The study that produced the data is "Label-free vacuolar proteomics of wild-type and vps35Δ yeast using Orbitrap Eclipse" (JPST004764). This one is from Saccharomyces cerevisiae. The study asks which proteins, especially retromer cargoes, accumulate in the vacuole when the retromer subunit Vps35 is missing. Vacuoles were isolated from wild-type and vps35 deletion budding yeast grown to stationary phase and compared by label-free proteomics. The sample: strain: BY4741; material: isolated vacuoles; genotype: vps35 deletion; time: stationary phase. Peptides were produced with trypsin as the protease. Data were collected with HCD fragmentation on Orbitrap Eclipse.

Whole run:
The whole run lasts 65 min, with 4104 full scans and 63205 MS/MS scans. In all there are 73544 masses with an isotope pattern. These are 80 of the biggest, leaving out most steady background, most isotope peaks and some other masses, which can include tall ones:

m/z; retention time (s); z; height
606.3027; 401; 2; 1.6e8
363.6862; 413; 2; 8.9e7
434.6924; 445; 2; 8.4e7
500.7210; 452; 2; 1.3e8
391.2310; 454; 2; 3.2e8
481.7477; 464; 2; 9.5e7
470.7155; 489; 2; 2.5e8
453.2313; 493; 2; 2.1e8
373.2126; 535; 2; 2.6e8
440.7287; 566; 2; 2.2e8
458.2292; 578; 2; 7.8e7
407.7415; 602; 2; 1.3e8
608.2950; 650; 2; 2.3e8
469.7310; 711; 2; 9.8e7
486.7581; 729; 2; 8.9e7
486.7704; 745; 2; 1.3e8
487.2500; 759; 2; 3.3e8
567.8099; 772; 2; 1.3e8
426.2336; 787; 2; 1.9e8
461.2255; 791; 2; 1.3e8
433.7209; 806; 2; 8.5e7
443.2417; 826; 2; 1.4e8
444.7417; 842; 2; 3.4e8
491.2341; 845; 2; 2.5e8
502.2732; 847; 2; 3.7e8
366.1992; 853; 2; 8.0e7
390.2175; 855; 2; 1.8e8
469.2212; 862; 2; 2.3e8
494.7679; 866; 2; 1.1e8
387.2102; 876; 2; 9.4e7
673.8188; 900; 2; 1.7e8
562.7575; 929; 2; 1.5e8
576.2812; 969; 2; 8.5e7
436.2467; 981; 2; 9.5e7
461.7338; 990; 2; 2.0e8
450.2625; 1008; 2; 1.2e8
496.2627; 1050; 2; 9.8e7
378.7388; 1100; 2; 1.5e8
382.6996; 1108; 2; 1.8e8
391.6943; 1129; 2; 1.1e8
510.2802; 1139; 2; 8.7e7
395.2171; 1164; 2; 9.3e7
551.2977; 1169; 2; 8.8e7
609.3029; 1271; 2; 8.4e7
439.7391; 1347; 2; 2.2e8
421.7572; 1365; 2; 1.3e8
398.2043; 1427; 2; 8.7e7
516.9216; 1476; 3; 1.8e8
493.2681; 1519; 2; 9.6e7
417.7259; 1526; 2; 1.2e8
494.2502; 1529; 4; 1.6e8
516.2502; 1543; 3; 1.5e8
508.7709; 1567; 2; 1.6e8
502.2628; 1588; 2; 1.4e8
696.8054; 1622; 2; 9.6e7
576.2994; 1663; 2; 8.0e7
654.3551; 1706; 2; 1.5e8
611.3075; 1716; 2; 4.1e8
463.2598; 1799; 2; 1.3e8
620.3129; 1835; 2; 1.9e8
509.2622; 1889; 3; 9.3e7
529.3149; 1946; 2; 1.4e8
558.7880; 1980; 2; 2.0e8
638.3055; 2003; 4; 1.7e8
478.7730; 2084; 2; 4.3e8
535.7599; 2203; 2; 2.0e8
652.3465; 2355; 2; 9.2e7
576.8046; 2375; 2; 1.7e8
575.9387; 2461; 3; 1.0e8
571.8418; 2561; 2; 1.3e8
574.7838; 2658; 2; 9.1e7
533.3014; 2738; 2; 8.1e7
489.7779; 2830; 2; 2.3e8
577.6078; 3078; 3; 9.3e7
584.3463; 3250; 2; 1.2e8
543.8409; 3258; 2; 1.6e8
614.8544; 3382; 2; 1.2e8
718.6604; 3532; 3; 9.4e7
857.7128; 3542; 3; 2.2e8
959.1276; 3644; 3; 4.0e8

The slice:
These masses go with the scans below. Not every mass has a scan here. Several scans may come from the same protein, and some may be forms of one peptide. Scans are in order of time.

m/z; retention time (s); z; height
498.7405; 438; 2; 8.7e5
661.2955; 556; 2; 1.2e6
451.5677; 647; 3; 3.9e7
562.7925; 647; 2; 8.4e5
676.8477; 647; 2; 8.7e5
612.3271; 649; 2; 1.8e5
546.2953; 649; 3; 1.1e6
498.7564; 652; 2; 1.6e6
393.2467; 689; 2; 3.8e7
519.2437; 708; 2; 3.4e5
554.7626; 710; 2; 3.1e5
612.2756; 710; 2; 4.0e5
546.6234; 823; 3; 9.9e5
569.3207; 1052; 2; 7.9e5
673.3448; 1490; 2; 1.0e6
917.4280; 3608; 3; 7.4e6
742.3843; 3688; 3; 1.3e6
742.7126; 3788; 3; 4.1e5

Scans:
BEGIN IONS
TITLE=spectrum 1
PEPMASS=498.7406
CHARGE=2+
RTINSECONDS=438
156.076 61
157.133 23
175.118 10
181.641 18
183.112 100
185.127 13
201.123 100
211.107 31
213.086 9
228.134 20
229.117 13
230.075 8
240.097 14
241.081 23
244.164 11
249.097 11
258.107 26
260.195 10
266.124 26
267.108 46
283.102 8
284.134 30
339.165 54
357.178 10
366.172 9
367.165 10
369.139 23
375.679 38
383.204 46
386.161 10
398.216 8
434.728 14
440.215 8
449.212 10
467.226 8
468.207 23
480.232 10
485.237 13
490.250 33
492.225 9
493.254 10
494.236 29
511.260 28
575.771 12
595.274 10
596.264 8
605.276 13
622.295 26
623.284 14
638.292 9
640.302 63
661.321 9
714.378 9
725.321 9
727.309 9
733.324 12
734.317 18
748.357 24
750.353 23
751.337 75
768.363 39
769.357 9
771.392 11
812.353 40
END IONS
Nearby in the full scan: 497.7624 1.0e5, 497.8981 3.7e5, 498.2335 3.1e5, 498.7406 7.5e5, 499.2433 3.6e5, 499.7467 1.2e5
Labelled peaks: 156.076 -> y1 +H, 284.134 -> y2 +Q, 383.204 -> y3 +V, 511.260 -> y4 +Q, 640.302 -> y5 +E, 768.363 -> y6 +Q, 229.117 -> b2 +EV, 357.178 -> b3 +Q, 266.124 -> y2-H2O, 267.108 -> y2-NH3, 366.172 -> y3-NH3, 494.236 -> y4-NH3, 622.295 -> y5-H2O, 750.353 -> y6-H2O, 751.337 -> y6-NH3, 375.679 -> y6-H2O(2+), 211.107 -> b2-H2O, 339.165 -> b3-H2O, 468.207 -> b4-H2O, 596.264 -> b5-H2O, 201.123 -> a2, 228.134 -> int(VQ), 240.097 -> int(QE-H2O), 258.107 -> int(QE), 485.237 -> int(VQEQ)
Ranking: {"EVQEQVQH": 0.99}
Protein: Vacuolar transporter chaperone complex subunit 4 (VTC4, P47075)

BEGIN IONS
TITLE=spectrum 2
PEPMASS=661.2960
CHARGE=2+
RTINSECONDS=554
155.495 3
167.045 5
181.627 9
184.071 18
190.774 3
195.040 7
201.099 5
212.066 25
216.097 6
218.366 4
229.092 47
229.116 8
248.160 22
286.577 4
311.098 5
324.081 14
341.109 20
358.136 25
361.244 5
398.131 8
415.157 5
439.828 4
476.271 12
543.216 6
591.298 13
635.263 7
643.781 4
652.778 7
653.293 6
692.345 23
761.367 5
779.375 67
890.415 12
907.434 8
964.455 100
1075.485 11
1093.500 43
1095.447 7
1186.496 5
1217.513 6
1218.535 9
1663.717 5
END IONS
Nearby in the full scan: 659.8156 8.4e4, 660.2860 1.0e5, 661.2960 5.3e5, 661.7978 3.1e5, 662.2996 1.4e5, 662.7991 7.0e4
Labelled peaks: 248.160 -> y2 +TK, 361.244 -> y3 +I, 476.271 -> y4 +D, 591.298 -> y5 +D, 692.345 -> y6 +T, 779.375 -> y7 +S, 907.434 -> y8 +Q, 964.455 -> y9 +G, 1093.500 -> y10 +E, 229.092 -> b2 +NN, 358.136 -> b3 +E, 415.157 -> b4 +G, 543.216 -> b5 +Q, 761.367 -> y7-H2O, 890.415 -> y8-NH3, 1075.485 -> y10-H2O, 212.066 -> b2-NH3, 341.109 -> b3-NH3, 398.131 -> b4-NH3, 201.099 -> a2, 652.778 -> parent-NH3(2+), 216.097 -> int(QS), 229.116 -> int(DI)
Ranking: {"NNEGQSTDDITK": 0.99}
Protein: Cell division control protein 73 (CDC73, Q06697)

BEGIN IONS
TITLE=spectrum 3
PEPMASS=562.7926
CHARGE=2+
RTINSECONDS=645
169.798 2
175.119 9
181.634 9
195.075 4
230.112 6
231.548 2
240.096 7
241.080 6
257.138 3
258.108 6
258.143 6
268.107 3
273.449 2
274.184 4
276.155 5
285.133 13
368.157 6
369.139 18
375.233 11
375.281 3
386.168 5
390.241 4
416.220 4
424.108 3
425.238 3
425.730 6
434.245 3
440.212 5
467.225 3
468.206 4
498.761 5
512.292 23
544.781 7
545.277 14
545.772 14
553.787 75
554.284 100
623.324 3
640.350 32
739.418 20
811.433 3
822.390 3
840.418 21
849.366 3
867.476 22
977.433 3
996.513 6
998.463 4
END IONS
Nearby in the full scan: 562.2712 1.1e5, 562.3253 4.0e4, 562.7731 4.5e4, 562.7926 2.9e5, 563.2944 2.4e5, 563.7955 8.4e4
Labelled peaks: 175.119 -> y1 +R, 274.184 -> y2 +V, 375.233 -> y3 +T, 512.292 -> y4 +H, 640.350 -> y5 +Q, 739.418 -> y6 +V, 867.476 -> y7 +Q, 434.245 -> y7(2+), 996.513 -> y8 +E, 498.761 -> y8(2+), 258.108 -> b2 +QE, 386.168 -> b3 +Q, 623.324 -> y5-NH3, 425.238 -> y7-H2O(2+), 425.730 -> y7-NH3(2+), 240.096 -> b2-H2O, 241.080 -> b2-NH3, 368.157 -> b3-H2O, 369.139 -> b3-NH3, 467.225 -> b4-H2O, 468.206 -> b4-NH3, 230.112 -> a2, 553.787 -> parent-H2O(2+), 554.284 -> parent-NH3(2+)
Ranking: {"QEQVQHTVR": 0.99}
Protein: Vacuolar transporter chaperone complex subunit 4 (VTC4, P47075)

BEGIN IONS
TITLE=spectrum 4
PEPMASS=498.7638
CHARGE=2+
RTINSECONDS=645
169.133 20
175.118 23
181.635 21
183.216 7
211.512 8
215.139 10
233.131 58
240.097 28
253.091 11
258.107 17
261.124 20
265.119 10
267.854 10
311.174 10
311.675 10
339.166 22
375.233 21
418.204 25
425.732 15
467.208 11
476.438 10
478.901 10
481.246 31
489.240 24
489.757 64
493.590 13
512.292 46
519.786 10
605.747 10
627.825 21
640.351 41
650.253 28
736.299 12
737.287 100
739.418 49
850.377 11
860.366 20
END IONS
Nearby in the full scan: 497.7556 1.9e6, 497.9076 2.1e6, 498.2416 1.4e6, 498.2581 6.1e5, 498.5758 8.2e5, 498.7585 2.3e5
Compared with scan 3, this peptide measures about 128.06 Da lighter. Shared peaks include that scan's y1, y3, y4, y5 and y6. Moved by the same mass: scan 3's b3 to 258.107 (b2 here).
Labelled peaks: 175.118 -> y1 +R, 375.233 -> y3 +TV, 512.292 -> y4 +H, 640.351 -> y5 +Q, 739.418 -> y6 +V, 258.107 -> b2 +EQ, 311.675 -> y5-H2O(2+), 425.732 -> y7-NH3(2+), 240.097 -> b2-H2O, 339.166 -> b3-H2O, 489.757 -> parent-H2O(2+)
Ranking: {"EQVQHTVR": 0.99}
Protein: Vacuolar transporter chaperone complex subunit 4 (VTC4, P47075)

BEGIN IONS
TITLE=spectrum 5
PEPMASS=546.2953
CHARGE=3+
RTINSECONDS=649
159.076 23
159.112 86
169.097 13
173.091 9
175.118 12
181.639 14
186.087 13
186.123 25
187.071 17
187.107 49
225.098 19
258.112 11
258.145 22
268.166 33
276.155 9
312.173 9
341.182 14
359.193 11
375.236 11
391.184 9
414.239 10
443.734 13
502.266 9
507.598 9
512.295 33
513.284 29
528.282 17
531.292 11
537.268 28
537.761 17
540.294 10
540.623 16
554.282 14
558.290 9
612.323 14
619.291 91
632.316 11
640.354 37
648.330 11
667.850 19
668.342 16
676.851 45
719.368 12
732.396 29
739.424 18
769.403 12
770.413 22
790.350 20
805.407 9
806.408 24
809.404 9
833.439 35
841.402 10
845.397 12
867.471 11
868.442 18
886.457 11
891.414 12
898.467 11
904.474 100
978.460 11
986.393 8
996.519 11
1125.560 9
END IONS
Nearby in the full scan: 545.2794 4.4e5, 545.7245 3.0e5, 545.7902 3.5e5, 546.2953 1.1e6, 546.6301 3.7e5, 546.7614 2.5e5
Against scan 3, the neutral mass is about 512.29 Da heavier. Shared peaks include that scan's y1, y3, y4, y5, y6, y7 and y8. Shifted by that mass: that scan's b2 to 770.413 (b6 here), b3 to 898.467 (b7 here).
Labelled peaks: 175.118 -> y1 +R, 375.236 -> y3 +TV, 512.295 -> y4 +H, 640.354 -> y5 +Q, 739.424 -> y6 +V, 867.471 -> y7 +Q, 996.519 -> y8 +E, 612.323 -> y10(2+) +VQ, 676.851 -> y11(2+) +E, 769.403 -> y12(2+) +K[Carbamidomethyl], 414.239 -> b3 +VK[Carbamidomethyl]E, 770.413 -> b6 +VQE, 898.467 -> b7 +Q, 667.850 -> y11-H2O(2+), 668.342 -> y11-NH3(2+), 268.166 -> b2-NH3, 312.173 -> b5-H2O(2+), 554.282 -> b9-H2O(2+), 540.294 -> parent-H2O(3+), 540.623 -> parent-NH3(3+)
Ranking: {"VK[Carbamidomethyl]EVQEQVQHTVR": 0.90}
Protein: Vacuolar transporter chaperone complex subunit 4 (VTC4, P47075)

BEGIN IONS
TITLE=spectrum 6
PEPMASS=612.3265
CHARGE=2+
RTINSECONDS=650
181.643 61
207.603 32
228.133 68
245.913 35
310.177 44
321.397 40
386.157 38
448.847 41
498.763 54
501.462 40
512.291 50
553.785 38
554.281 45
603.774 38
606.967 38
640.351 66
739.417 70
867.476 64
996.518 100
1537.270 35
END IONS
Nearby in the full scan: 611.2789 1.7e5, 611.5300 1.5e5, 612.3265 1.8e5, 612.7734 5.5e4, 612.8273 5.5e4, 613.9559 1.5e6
Compared with scan 3, the neutral mass is about 99.07 Da heavier. The two peak together, so the shorter may have broken off the longer in the ion source. Shared peaks include that scan's y4, y5, y6, y7, y8 and y8(2+).
Labelled peaks: 512.291 -> y4, 640.351 -> y5 +Q, 739.417 -> y6 +V, 867.476 -> y7 +Q, 996.518 -> y8 +E, 498.763 -> y8(2+), 228.133 -> b2 +VQ, 553.785 -> y9-H2O(2+), 554.281 -> y9-NH3(2+)
Ranking: {"VQEQVQHTVR": 0.99}
Protein: Vacuolar transporter chaperone complex subunit 4 (VTC4, P47075)

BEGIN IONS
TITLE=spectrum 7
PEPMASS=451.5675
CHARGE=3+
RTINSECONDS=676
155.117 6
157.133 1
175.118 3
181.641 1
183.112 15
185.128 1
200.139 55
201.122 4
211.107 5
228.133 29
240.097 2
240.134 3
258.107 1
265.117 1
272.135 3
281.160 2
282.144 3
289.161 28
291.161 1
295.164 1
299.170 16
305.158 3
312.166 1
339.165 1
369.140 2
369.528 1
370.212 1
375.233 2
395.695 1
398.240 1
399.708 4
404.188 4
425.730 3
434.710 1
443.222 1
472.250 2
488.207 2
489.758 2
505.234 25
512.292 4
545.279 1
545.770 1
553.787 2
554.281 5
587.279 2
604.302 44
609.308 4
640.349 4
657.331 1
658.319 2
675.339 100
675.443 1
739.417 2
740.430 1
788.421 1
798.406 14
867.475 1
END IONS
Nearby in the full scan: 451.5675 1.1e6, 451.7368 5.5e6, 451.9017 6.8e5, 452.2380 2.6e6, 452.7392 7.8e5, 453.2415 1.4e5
Against scan 6, the neutral mass is about 129.04 Da heavier. The two peak together, so the shorter may have broken off the longer in the ion source. Recurring here: scan 6's y4, y5, y6 and y7.
Labelled peaks: 175.118 -> y1 +R, 375.233 -> y3 +TV, 512.292 -> y4 +H, 640.349 -> y5 +Q, 739.417 -> y6 +V, 370.212 -> y6(2+), 867.475 -> y7 +Q, 312.166 -> y5-NH3(2+), 425.730 -> y7-NH3(2+), 489.758 -> y8-H2O(2+), 553.787 -> y9-H2O(2+), 554.281 -> y9-NH3(2+), 211.107 -> b2-H2O, 339.165 -> b3-H2O, 201.122 -> a2
Ranking: {"EVQEQVQHTVR": 0.90}
Protein: Vacuolar transporter chaperone complex subunit 4 (VTC4, P47075)
Likely co-fragmented peptide: NLAVTDNR [z=2] - 228.133 -> b2, 289.161 -> y2, 299.170 -> b3, 398.240 -> b4, 404.188 -> y3, 505.234 -> y4, 604.302 -> y5, 675.339 -> y6, 788.421 -> y7

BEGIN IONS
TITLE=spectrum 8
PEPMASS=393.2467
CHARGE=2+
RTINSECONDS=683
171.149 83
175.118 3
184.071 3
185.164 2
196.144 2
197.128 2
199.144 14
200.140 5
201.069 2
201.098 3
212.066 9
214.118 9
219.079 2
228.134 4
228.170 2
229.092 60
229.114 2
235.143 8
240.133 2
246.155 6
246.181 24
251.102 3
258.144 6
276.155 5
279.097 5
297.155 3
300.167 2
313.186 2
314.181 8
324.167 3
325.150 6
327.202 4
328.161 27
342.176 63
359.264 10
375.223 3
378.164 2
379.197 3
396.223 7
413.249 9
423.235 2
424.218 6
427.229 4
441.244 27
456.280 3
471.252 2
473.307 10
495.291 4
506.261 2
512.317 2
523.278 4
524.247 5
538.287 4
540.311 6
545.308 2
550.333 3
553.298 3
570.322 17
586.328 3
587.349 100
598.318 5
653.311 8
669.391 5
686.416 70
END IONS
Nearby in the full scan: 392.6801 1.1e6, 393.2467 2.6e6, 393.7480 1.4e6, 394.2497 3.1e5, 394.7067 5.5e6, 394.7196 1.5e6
Labelled peaks: 246.181 -> y2 +VK, 359.264 -> y3 +I, 473.307 -> y4 +N, 587.349 -> y5 +N, 686.416 -> y6 +V, 199.144 -> b2 +VV, 313.186 -> b3 +N, 427.229 -> b4 +N, 540.311 -> b5 +I, 228.170 -> y2-H2O, 456.280 -> y4-NH3, 570.322 -> y5-NH3, 669.391 -> y6-NH3, 171.149 -> a2, 512.317 -> a5, 200.140 -> int(NI-CO), 201.098 -> int(NN-CO), 214.118 -> int(VN), 228.134 -> int(NI), 229.092 -> int(NN), 327.202 -> int(NIV), 328.161 -> int(VNN), 342.176 -> int(NNI), 441.244 -> int(VNNI)
Ranking: {"VVNNIVK": 0.99}
Protein: Vacuolar protein sorting/targeting protein VPS10 (PEP1, P32319)

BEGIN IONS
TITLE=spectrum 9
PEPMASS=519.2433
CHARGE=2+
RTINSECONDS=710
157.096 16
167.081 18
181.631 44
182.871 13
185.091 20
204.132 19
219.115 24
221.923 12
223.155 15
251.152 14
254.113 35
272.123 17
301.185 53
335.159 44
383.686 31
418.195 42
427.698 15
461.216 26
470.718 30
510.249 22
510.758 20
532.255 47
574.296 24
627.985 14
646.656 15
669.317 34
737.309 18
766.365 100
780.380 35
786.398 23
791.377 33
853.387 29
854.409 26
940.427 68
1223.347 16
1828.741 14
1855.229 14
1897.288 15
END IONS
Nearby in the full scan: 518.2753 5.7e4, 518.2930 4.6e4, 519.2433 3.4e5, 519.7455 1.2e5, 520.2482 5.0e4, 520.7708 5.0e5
Labelled peaks: 204.132 -> y2 +GK, 301.185 -> y3 +P, 461.216 -> y4 +C[Carbamidomethyl], 532.255 -> y5 +A, 669.317 -> y6 +H, 335.159 -> y6(2+), 766.365 -> y7 +P, 383.686 -> y7(2+), 853.387 -> y8 +S, 940.427 -> y9 +S, 470.718 -> y9(2+), 185.091 -> b2 +PS, 272.123 -> b3 +S, 737.309 -> b7, 418.195 -> y8-H2O(2+), 167.081 -> b2-H2O, 254.113 -> b3-H2O, 157.096 -> a2
Ranking: {"PSSPHAC[Carbamidomethyl]PGK": 0.99}
Protein: Vacuolar protein sorting/targeting protein VPS10 (PEP1, P32319)

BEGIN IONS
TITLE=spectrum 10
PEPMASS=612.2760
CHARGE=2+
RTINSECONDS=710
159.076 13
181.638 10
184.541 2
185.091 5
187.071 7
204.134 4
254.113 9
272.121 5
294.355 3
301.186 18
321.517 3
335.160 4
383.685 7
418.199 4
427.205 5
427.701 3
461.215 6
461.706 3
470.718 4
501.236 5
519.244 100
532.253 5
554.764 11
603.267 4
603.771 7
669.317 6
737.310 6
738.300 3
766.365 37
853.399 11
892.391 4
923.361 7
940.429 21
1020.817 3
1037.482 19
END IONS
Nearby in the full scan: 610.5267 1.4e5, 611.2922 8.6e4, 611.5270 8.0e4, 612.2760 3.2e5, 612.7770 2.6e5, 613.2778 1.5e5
Compared with scan 9, this peptide measures about 186.07 Da heavier. The two peak together, so the shorter may have broken off the longer in the ion source. The peaks in common include scan 9's y5, y6, y6(2+), y7, y7(2+), y8, y9 and y9(2+). Shifted by that mass: scan 9's b7 to 923.361 (b9 here).
Labelled peaks: 204.134 -> y2 +GK, 301.186 -> y3 +P, 461.215 -> y4 +C[Carbamidomethyl], 532.253 -> y5 +A, 669.317 -> y6 +H, 335.160 -> y6(2+), 766.365 -> y7 +P, 383.685 -> y7(2+), 853.399 -> y8 +S, 427.205 -> y8(2+), 940.429 -> y9 +S, 470.718 -> y9(2+), 1037.482 -> y10 +P, 519.244 -> y10(2+), 554.764 -> y11(2+) +A, 187.071 -> b2 +DA, 923.361 -> b9, 418.199 -> y8-H2O(2+), 461.706 -> y9-H2O(2+), 159.076 -> a2, 603.267 -> parent-H2O(2+), 603.771 -> parent-NH3(2+), 185.091 -> int(PS)
Ranking: {"DAPSSPHAC[Carbamidomethyl]PGK": 0.99}
Protein: Vacuolar protein sorting/targeting protein VPS10 (PEP1, P32319)

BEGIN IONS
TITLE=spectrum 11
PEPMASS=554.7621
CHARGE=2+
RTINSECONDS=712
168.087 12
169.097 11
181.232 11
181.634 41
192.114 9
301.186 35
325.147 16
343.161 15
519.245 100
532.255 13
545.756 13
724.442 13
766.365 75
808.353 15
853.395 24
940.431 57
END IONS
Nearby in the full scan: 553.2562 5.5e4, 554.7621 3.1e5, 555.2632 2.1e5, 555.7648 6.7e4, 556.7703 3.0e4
Against scan 9, this peptide measures about 71.04 Da heavier. The two peak together, so the shorter may have broken off the longer in the ion source. Shared peaks include scan 9's y3, y5, y7, y8 and y9. Moved by the same mass: that scan's b3 to 343.161 (b4 here).
Labelled peaks: 301.186 -> y3 +PGK, 532.255 -> y5 +AC[Carbamidomethyl], 766.365 -> y7 +PH, 853.395 -> y8 +S, 940.431 -> y9 +S, 519.245 -> y10(2+) +P, 169.097 -> b2 +AP, 343.161 -> b4 +SS, 325.147 -> b4-H2O, 545.756 -> parent-H2O(2+)
Ranking: {"APSSPHAC[Carbamidomethyl]PGK": 0.99}
Protein: Vacuolar protein sorting/targeting protein VPS10 (PEP1, P32319)

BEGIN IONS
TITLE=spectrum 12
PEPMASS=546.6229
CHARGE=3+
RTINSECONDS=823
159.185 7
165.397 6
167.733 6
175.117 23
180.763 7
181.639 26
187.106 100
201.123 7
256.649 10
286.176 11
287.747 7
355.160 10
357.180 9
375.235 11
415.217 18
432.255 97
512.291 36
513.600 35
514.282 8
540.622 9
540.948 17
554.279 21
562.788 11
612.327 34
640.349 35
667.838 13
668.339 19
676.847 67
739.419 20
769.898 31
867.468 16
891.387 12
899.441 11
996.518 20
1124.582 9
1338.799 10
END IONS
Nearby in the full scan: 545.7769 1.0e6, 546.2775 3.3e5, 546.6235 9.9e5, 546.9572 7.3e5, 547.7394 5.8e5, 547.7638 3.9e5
Compared with scan 5, the neutral mass is about 0.98 Da heavier. The peaks in common include scan 5's y3, y4, y5, y6, y7, y8, y10(2+) and y11(2+). Moved by the same mass, divided by the ion's charge: that scan's b3 to 415.217, b7 to 899.441, y12(2+) to 769.898.
Labelled peaks: 175.117 -> y1 +R, 375.235 -> y3 +TV, 512.291 -> y4 +H, 256.649 -> y4(2+), 640.349 -> y5 +Q, 739.419 -> y6 +V, 867.468 -> y7 +Q, 996.518 -> y8 +E, 1124.582 -> y9 +Q, 562.788 -> y9(2+), 612.327 -> y10(2+) +V, 676.847 -> y11(2+) +E, 769.898 -> y12(2+) +K[Carboxymethyl], 513.600 -> y12(3+), 286.176 -> b2 +VK[Carboxymethyl], 415.217 -> b3 +E, 514.282 -> b4 +V, 899.441 -> b7 +QEQ, 554.279 -> y9-NH3(2+), 667.838 -> y11-H2O(2+), 668.339 -> y11-NH3(2+), 540.622 -> parent-H2O(3+), 540.948 -> parent-NH3(3+), 201.123 -> int(TV)
Ranking: {"VK[Carboxymethyl]EVQEQVQHTVR": 0.75}
Protein: Vacuolar transporter chaperone complex subunit 4 (VTC4, P47075), if the peptide is right

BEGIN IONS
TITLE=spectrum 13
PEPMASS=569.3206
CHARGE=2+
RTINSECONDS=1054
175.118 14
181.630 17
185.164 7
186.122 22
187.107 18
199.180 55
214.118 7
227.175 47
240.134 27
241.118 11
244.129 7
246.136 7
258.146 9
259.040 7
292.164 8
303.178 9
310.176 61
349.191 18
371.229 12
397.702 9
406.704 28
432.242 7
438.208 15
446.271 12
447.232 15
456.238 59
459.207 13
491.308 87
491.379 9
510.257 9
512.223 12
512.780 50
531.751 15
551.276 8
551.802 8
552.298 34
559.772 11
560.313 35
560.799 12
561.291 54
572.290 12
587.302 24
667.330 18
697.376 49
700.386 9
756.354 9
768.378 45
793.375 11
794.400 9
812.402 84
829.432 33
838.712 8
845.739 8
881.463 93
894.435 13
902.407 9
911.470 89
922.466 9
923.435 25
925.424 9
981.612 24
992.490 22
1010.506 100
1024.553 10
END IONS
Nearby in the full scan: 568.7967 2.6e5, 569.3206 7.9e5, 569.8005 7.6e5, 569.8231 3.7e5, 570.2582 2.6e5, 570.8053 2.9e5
Labelled peaks: 175.118 -> y1 +R, 446.271 -> y4 +SAL, 560.313 -> y5 +N, 697.376 -> y6 +H, 349.191 -> y6(2+), 812.402 -> y7 +D, 406.704 -> y7(2+), 911.470 -> y8 +V, 456.238 -> y8(2+), 1024.553 -> y9 +L, 512.780 -> y9(2+), 227.175 -> b2 +IL, 397.702 -> y7-H2O(2+), 894.435 -> y8-NH3, 447.232 -> y8-H2O(2+), 199.180 -> a2
Ranking: {"ILVDHNSALR": 0.99}
Protein: Cell division control protein 73 (CDC73, Q06697)

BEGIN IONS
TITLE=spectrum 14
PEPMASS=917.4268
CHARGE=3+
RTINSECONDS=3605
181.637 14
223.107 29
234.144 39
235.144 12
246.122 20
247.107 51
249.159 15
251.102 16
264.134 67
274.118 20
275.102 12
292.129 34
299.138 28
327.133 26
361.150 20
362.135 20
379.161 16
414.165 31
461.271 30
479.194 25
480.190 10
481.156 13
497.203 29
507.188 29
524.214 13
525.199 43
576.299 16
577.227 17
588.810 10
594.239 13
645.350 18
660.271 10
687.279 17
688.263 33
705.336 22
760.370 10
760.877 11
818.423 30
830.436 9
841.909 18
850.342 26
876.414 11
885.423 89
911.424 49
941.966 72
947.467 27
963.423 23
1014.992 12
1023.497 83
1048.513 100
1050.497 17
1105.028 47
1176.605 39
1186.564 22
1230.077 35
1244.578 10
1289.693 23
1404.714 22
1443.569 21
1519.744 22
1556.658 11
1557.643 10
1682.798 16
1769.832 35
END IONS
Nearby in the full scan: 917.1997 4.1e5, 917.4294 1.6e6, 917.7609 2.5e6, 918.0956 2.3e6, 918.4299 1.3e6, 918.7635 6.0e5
Labelled peaks: 234.144 -> y2 +SK, 461.271 -> y4 +NL, 576.299 -> y5 +D, 705.336 -> y6 +E, 818.423 -> y7 +L, 947.467 -> y8 +E, 1048.513 -> y9 +T, 1176.605 -> y10 +K, 588.810 -> y10(2+), 1289.693 -> y11 +L, 645.350 -> y11(2+), 1404.714 -> y12 +D, 1519.744 -> y13 +D, 760.370 -> y13(2+), 1682.798 -> y14 +Y, 841.909 -> y14(2+), 1769.832 -> y15 +S, 885.423 -> y15(2+), 941.966 -> y16(2+) +I, 1023.497 -> y17(2+) +Y, 1105.028 -> y18(2+) +Y, 1186.564 -> y19(2+) +Y, 1230.077 -> y20(2+) +S, 292.129 -> b2 +QY, 379.161 -> b3 +S, 876.414 -> y15-H2O(2+), 1014.992 -> y17-NH3(2+), 274.118 -> b2-H2O, 275.102 -> b2-NH3, 361.150 -> b3-H2O, 362.135 -> b3-NH3, 524.214 -> b4-H2O, 525.199 -> b4-NH3, 687.279 -> b5-H2O, 688.263 -> b5-NH3, 850.342 -> b6-H2O, 963.423 -> b7-H2O, 1443.569 -> b11-H2O, 1556.658 -> b12-H2O, 1557.643 -> b12-NH3, 264.134 -> a2, 911.424 -> parent-H2O(3+), 223.107 -> int(YS-CO), 251.102 -> int(YS), 299.138 -> int(YY-CO), 327.133 -> int(YY), 414.165 -> int(YSY), 481.156 -> int(SYDD), 577.227 -> int(YSYY), 760.877 -> y13(2+)+i
Ranking: {"QYSYYYISYDDLKTELEDNLSK": 0.99}
Protein: Vacuolar transporter chaperone complex subunit 4 (VTC4, P47075)

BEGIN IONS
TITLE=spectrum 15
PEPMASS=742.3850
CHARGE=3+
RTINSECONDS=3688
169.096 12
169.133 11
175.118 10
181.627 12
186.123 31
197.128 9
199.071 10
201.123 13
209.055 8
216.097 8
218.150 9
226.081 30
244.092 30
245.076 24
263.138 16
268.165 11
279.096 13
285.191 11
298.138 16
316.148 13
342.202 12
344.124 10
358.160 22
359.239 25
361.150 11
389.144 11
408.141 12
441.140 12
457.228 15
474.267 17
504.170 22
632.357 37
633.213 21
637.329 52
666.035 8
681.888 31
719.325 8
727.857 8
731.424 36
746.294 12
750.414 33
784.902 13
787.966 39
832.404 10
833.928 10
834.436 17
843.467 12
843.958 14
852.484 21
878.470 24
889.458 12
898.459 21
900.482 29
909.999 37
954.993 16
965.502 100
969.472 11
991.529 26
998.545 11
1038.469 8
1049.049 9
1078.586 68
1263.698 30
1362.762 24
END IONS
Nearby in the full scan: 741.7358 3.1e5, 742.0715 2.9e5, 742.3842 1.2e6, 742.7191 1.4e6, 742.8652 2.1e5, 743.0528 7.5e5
Labelled peaks: 175.118 -> y1 +R, 359.239 -> y3 +IA, 474.267 -> y4 +D, 637.329 -> y5 +Y, 750.414 -> y6 +L, 878.470 -> y7 +Q, 965.502 -> y8 +S, 1078.586 -> y9 +I, 1263.698 -> y10 +K[Carbamidomethyl], 632.357 -> y10(2+), 1362.762 -> y11 +V, 681.888 -> y11(2+), 731.424 -> y12(2+) +V, 787.966 -> y13(2+) +L, 852.484 -> y14(2+) +E, 909.999 -> y15(2+) +D, 991.529 -> y16(2+) +Y, 244.092 -> b2 +EN, 226.081 -> b2-H2O, 389.144 -> b3-H2O, 504.170 -> b4-H2O, 633.213 -> b5-H2O, 746.294 -> b6-H2O, 216.097 -> a2, 201.123 -> int(IS), 245.076 -> int(DE), 279.096 -> int(YD), 285.191 -> int(VK[Carbamidomethyl]), 342.202 -> int(ELV), 358.160 -> int(DEL), 408.141 -> int(YDE), 457.228 -> int(DELV)
Ranking: {"ENYDELVVK[Carbamidomethyl]ISQLYDIAR": 0.90}
Protein: Vacuolar transporter chaperone complex subunit 4 (VTC4, P47075)

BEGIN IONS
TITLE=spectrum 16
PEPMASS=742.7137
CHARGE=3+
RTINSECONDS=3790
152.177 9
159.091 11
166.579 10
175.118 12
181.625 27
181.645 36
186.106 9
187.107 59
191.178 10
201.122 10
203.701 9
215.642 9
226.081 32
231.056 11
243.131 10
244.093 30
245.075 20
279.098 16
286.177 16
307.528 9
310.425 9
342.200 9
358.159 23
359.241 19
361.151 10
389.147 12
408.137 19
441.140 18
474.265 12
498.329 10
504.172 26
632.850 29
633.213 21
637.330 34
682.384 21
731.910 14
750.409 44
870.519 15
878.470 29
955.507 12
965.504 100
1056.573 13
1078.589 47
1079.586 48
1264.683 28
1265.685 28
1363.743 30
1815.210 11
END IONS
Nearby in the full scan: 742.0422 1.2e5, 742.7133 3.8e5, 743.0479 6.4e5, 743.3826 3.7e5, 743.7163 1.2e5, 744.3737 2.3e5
Relative to scan 15, this peptide measures about 0.99 Da heavier. Recurring here: that scan's y1, y3, y4, y5, y6, y7, y8 and y9. Shifted by that mass, divided by the ion's charge: scan 15's y10 to 1264.683, y10(2+) to 632.850, y11 to 1363.743, y11(2+) to 682.384, y12(2+) to 731.910.
Labelled peaks: 175.118 -> y1 +R, 359.241 -> y3 +IA, 474.265 -> y4 +D, 637.330 -> y5 +Y, 750.409 -> y6 +L, 878.470 -> y7 +Q, 965.504 -> y8 +S, 1078.589 -> y9 +I, 1264.683 -> y10 +K[Carboxymethyl], 632.850 -> y10(2+), 1363.743 -> y11 +V, 682.384 -> y11(2+), 731.910 -> y12(2+) +V, 244.093 -> b2 +EN, 226.081 -> b2-H2O, 389.147 -> b3-H2O, 504.172 -> b4-H2O, 633.213 -> b5-H2O, 201.122 -> int(IS), 245.075 -> int(DE), 279.098 -> int(YD), 286.177 -> int(VK[Carboxymethyl]), 342.200 -> int(ELV), 358.159 -> int(DEL), 408.137 -> int(YDE), 498.329 -> int(LVVK[Carboxymethyl]), 1079.586 -> y9+i, 1265.685 -> y10+i
Ranking: {"ENYDELVVK[Carboxymethyl]ISQLYDIAR": 0.75}
Protein: Vacuolar transporter chaperone complex subunit 4 (VTC4, P47075), if the peptide is right

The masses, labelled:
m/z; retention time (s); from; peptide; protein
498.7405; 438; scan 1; EVQEQVQH; VTC4
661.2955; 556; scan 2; NNEGQSTDDITK; CDC73
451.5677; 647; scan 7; EVQEQVQHTVR; VTC4
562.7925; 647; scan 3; QEQVQHTVR; VTC4
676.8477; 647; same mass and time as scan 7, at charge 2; EVQEQVQHTVR; VTC4
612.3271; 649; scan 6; VQEQVQHTVR; VTC4
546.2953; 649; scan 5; VK[Carbamidomethyl]EVQEQVQHTVR; VTC4
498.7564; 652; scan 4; EQVQHTVR; VTC4
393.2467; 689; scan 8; VVNNIVK; PEP1
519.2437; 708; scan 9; PSSPHAC[Carbamidomethyl]PGK; PEP1
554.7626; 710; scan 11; APSSPHAC[Carbamidomethyl]PGK; PEP1
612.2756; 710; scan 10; DAPSSPHAC[Carbamidomethyl]PGK; PEP1
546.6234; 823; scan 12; VK[Carboxymethyl]EVQEQVQHTVR (uncertain); VTC4, if the peptide is right
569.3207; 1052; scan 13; ILVDHNSALR; CDC73
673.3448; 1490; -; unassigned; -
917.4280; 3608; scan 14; QYSYYYISYDDLKTELEDNLSK; VTC4
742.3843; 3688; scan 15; ENYDELVVK[Carbamidomethyl]ISQLYDIAR; VTC4
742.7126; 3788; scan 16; ENYDELVVK[Carboxymethyl]ISQLYDIAR (uncertain); VTC4, if the peptide is right

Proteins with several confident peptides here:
- Scans 1, 3, 4, 5, 6, 7, 14 and 15: 8 peptides of Vacuolar transporter chaperone complex subunit 4 (VTC4, P47075). These scans cover residues 14-35, 74-86 and 158-175 of its 721 residues. Scans 12 and 16 may belong here too.
- Scans 2 and 13: 2 peptides of Cell division control protein 73 (CDC73, Q06697). These scans cover residues 22-33 and 173-182 of its 393 residues.
- Scans 8, 9, 10 and 11: 4 peptides of Vacuolar protein sorting/targeting protein VPS10 (PEP1, P32319). These scans cover residues 1370-1381 and 1447-1453 of its 1579 residues.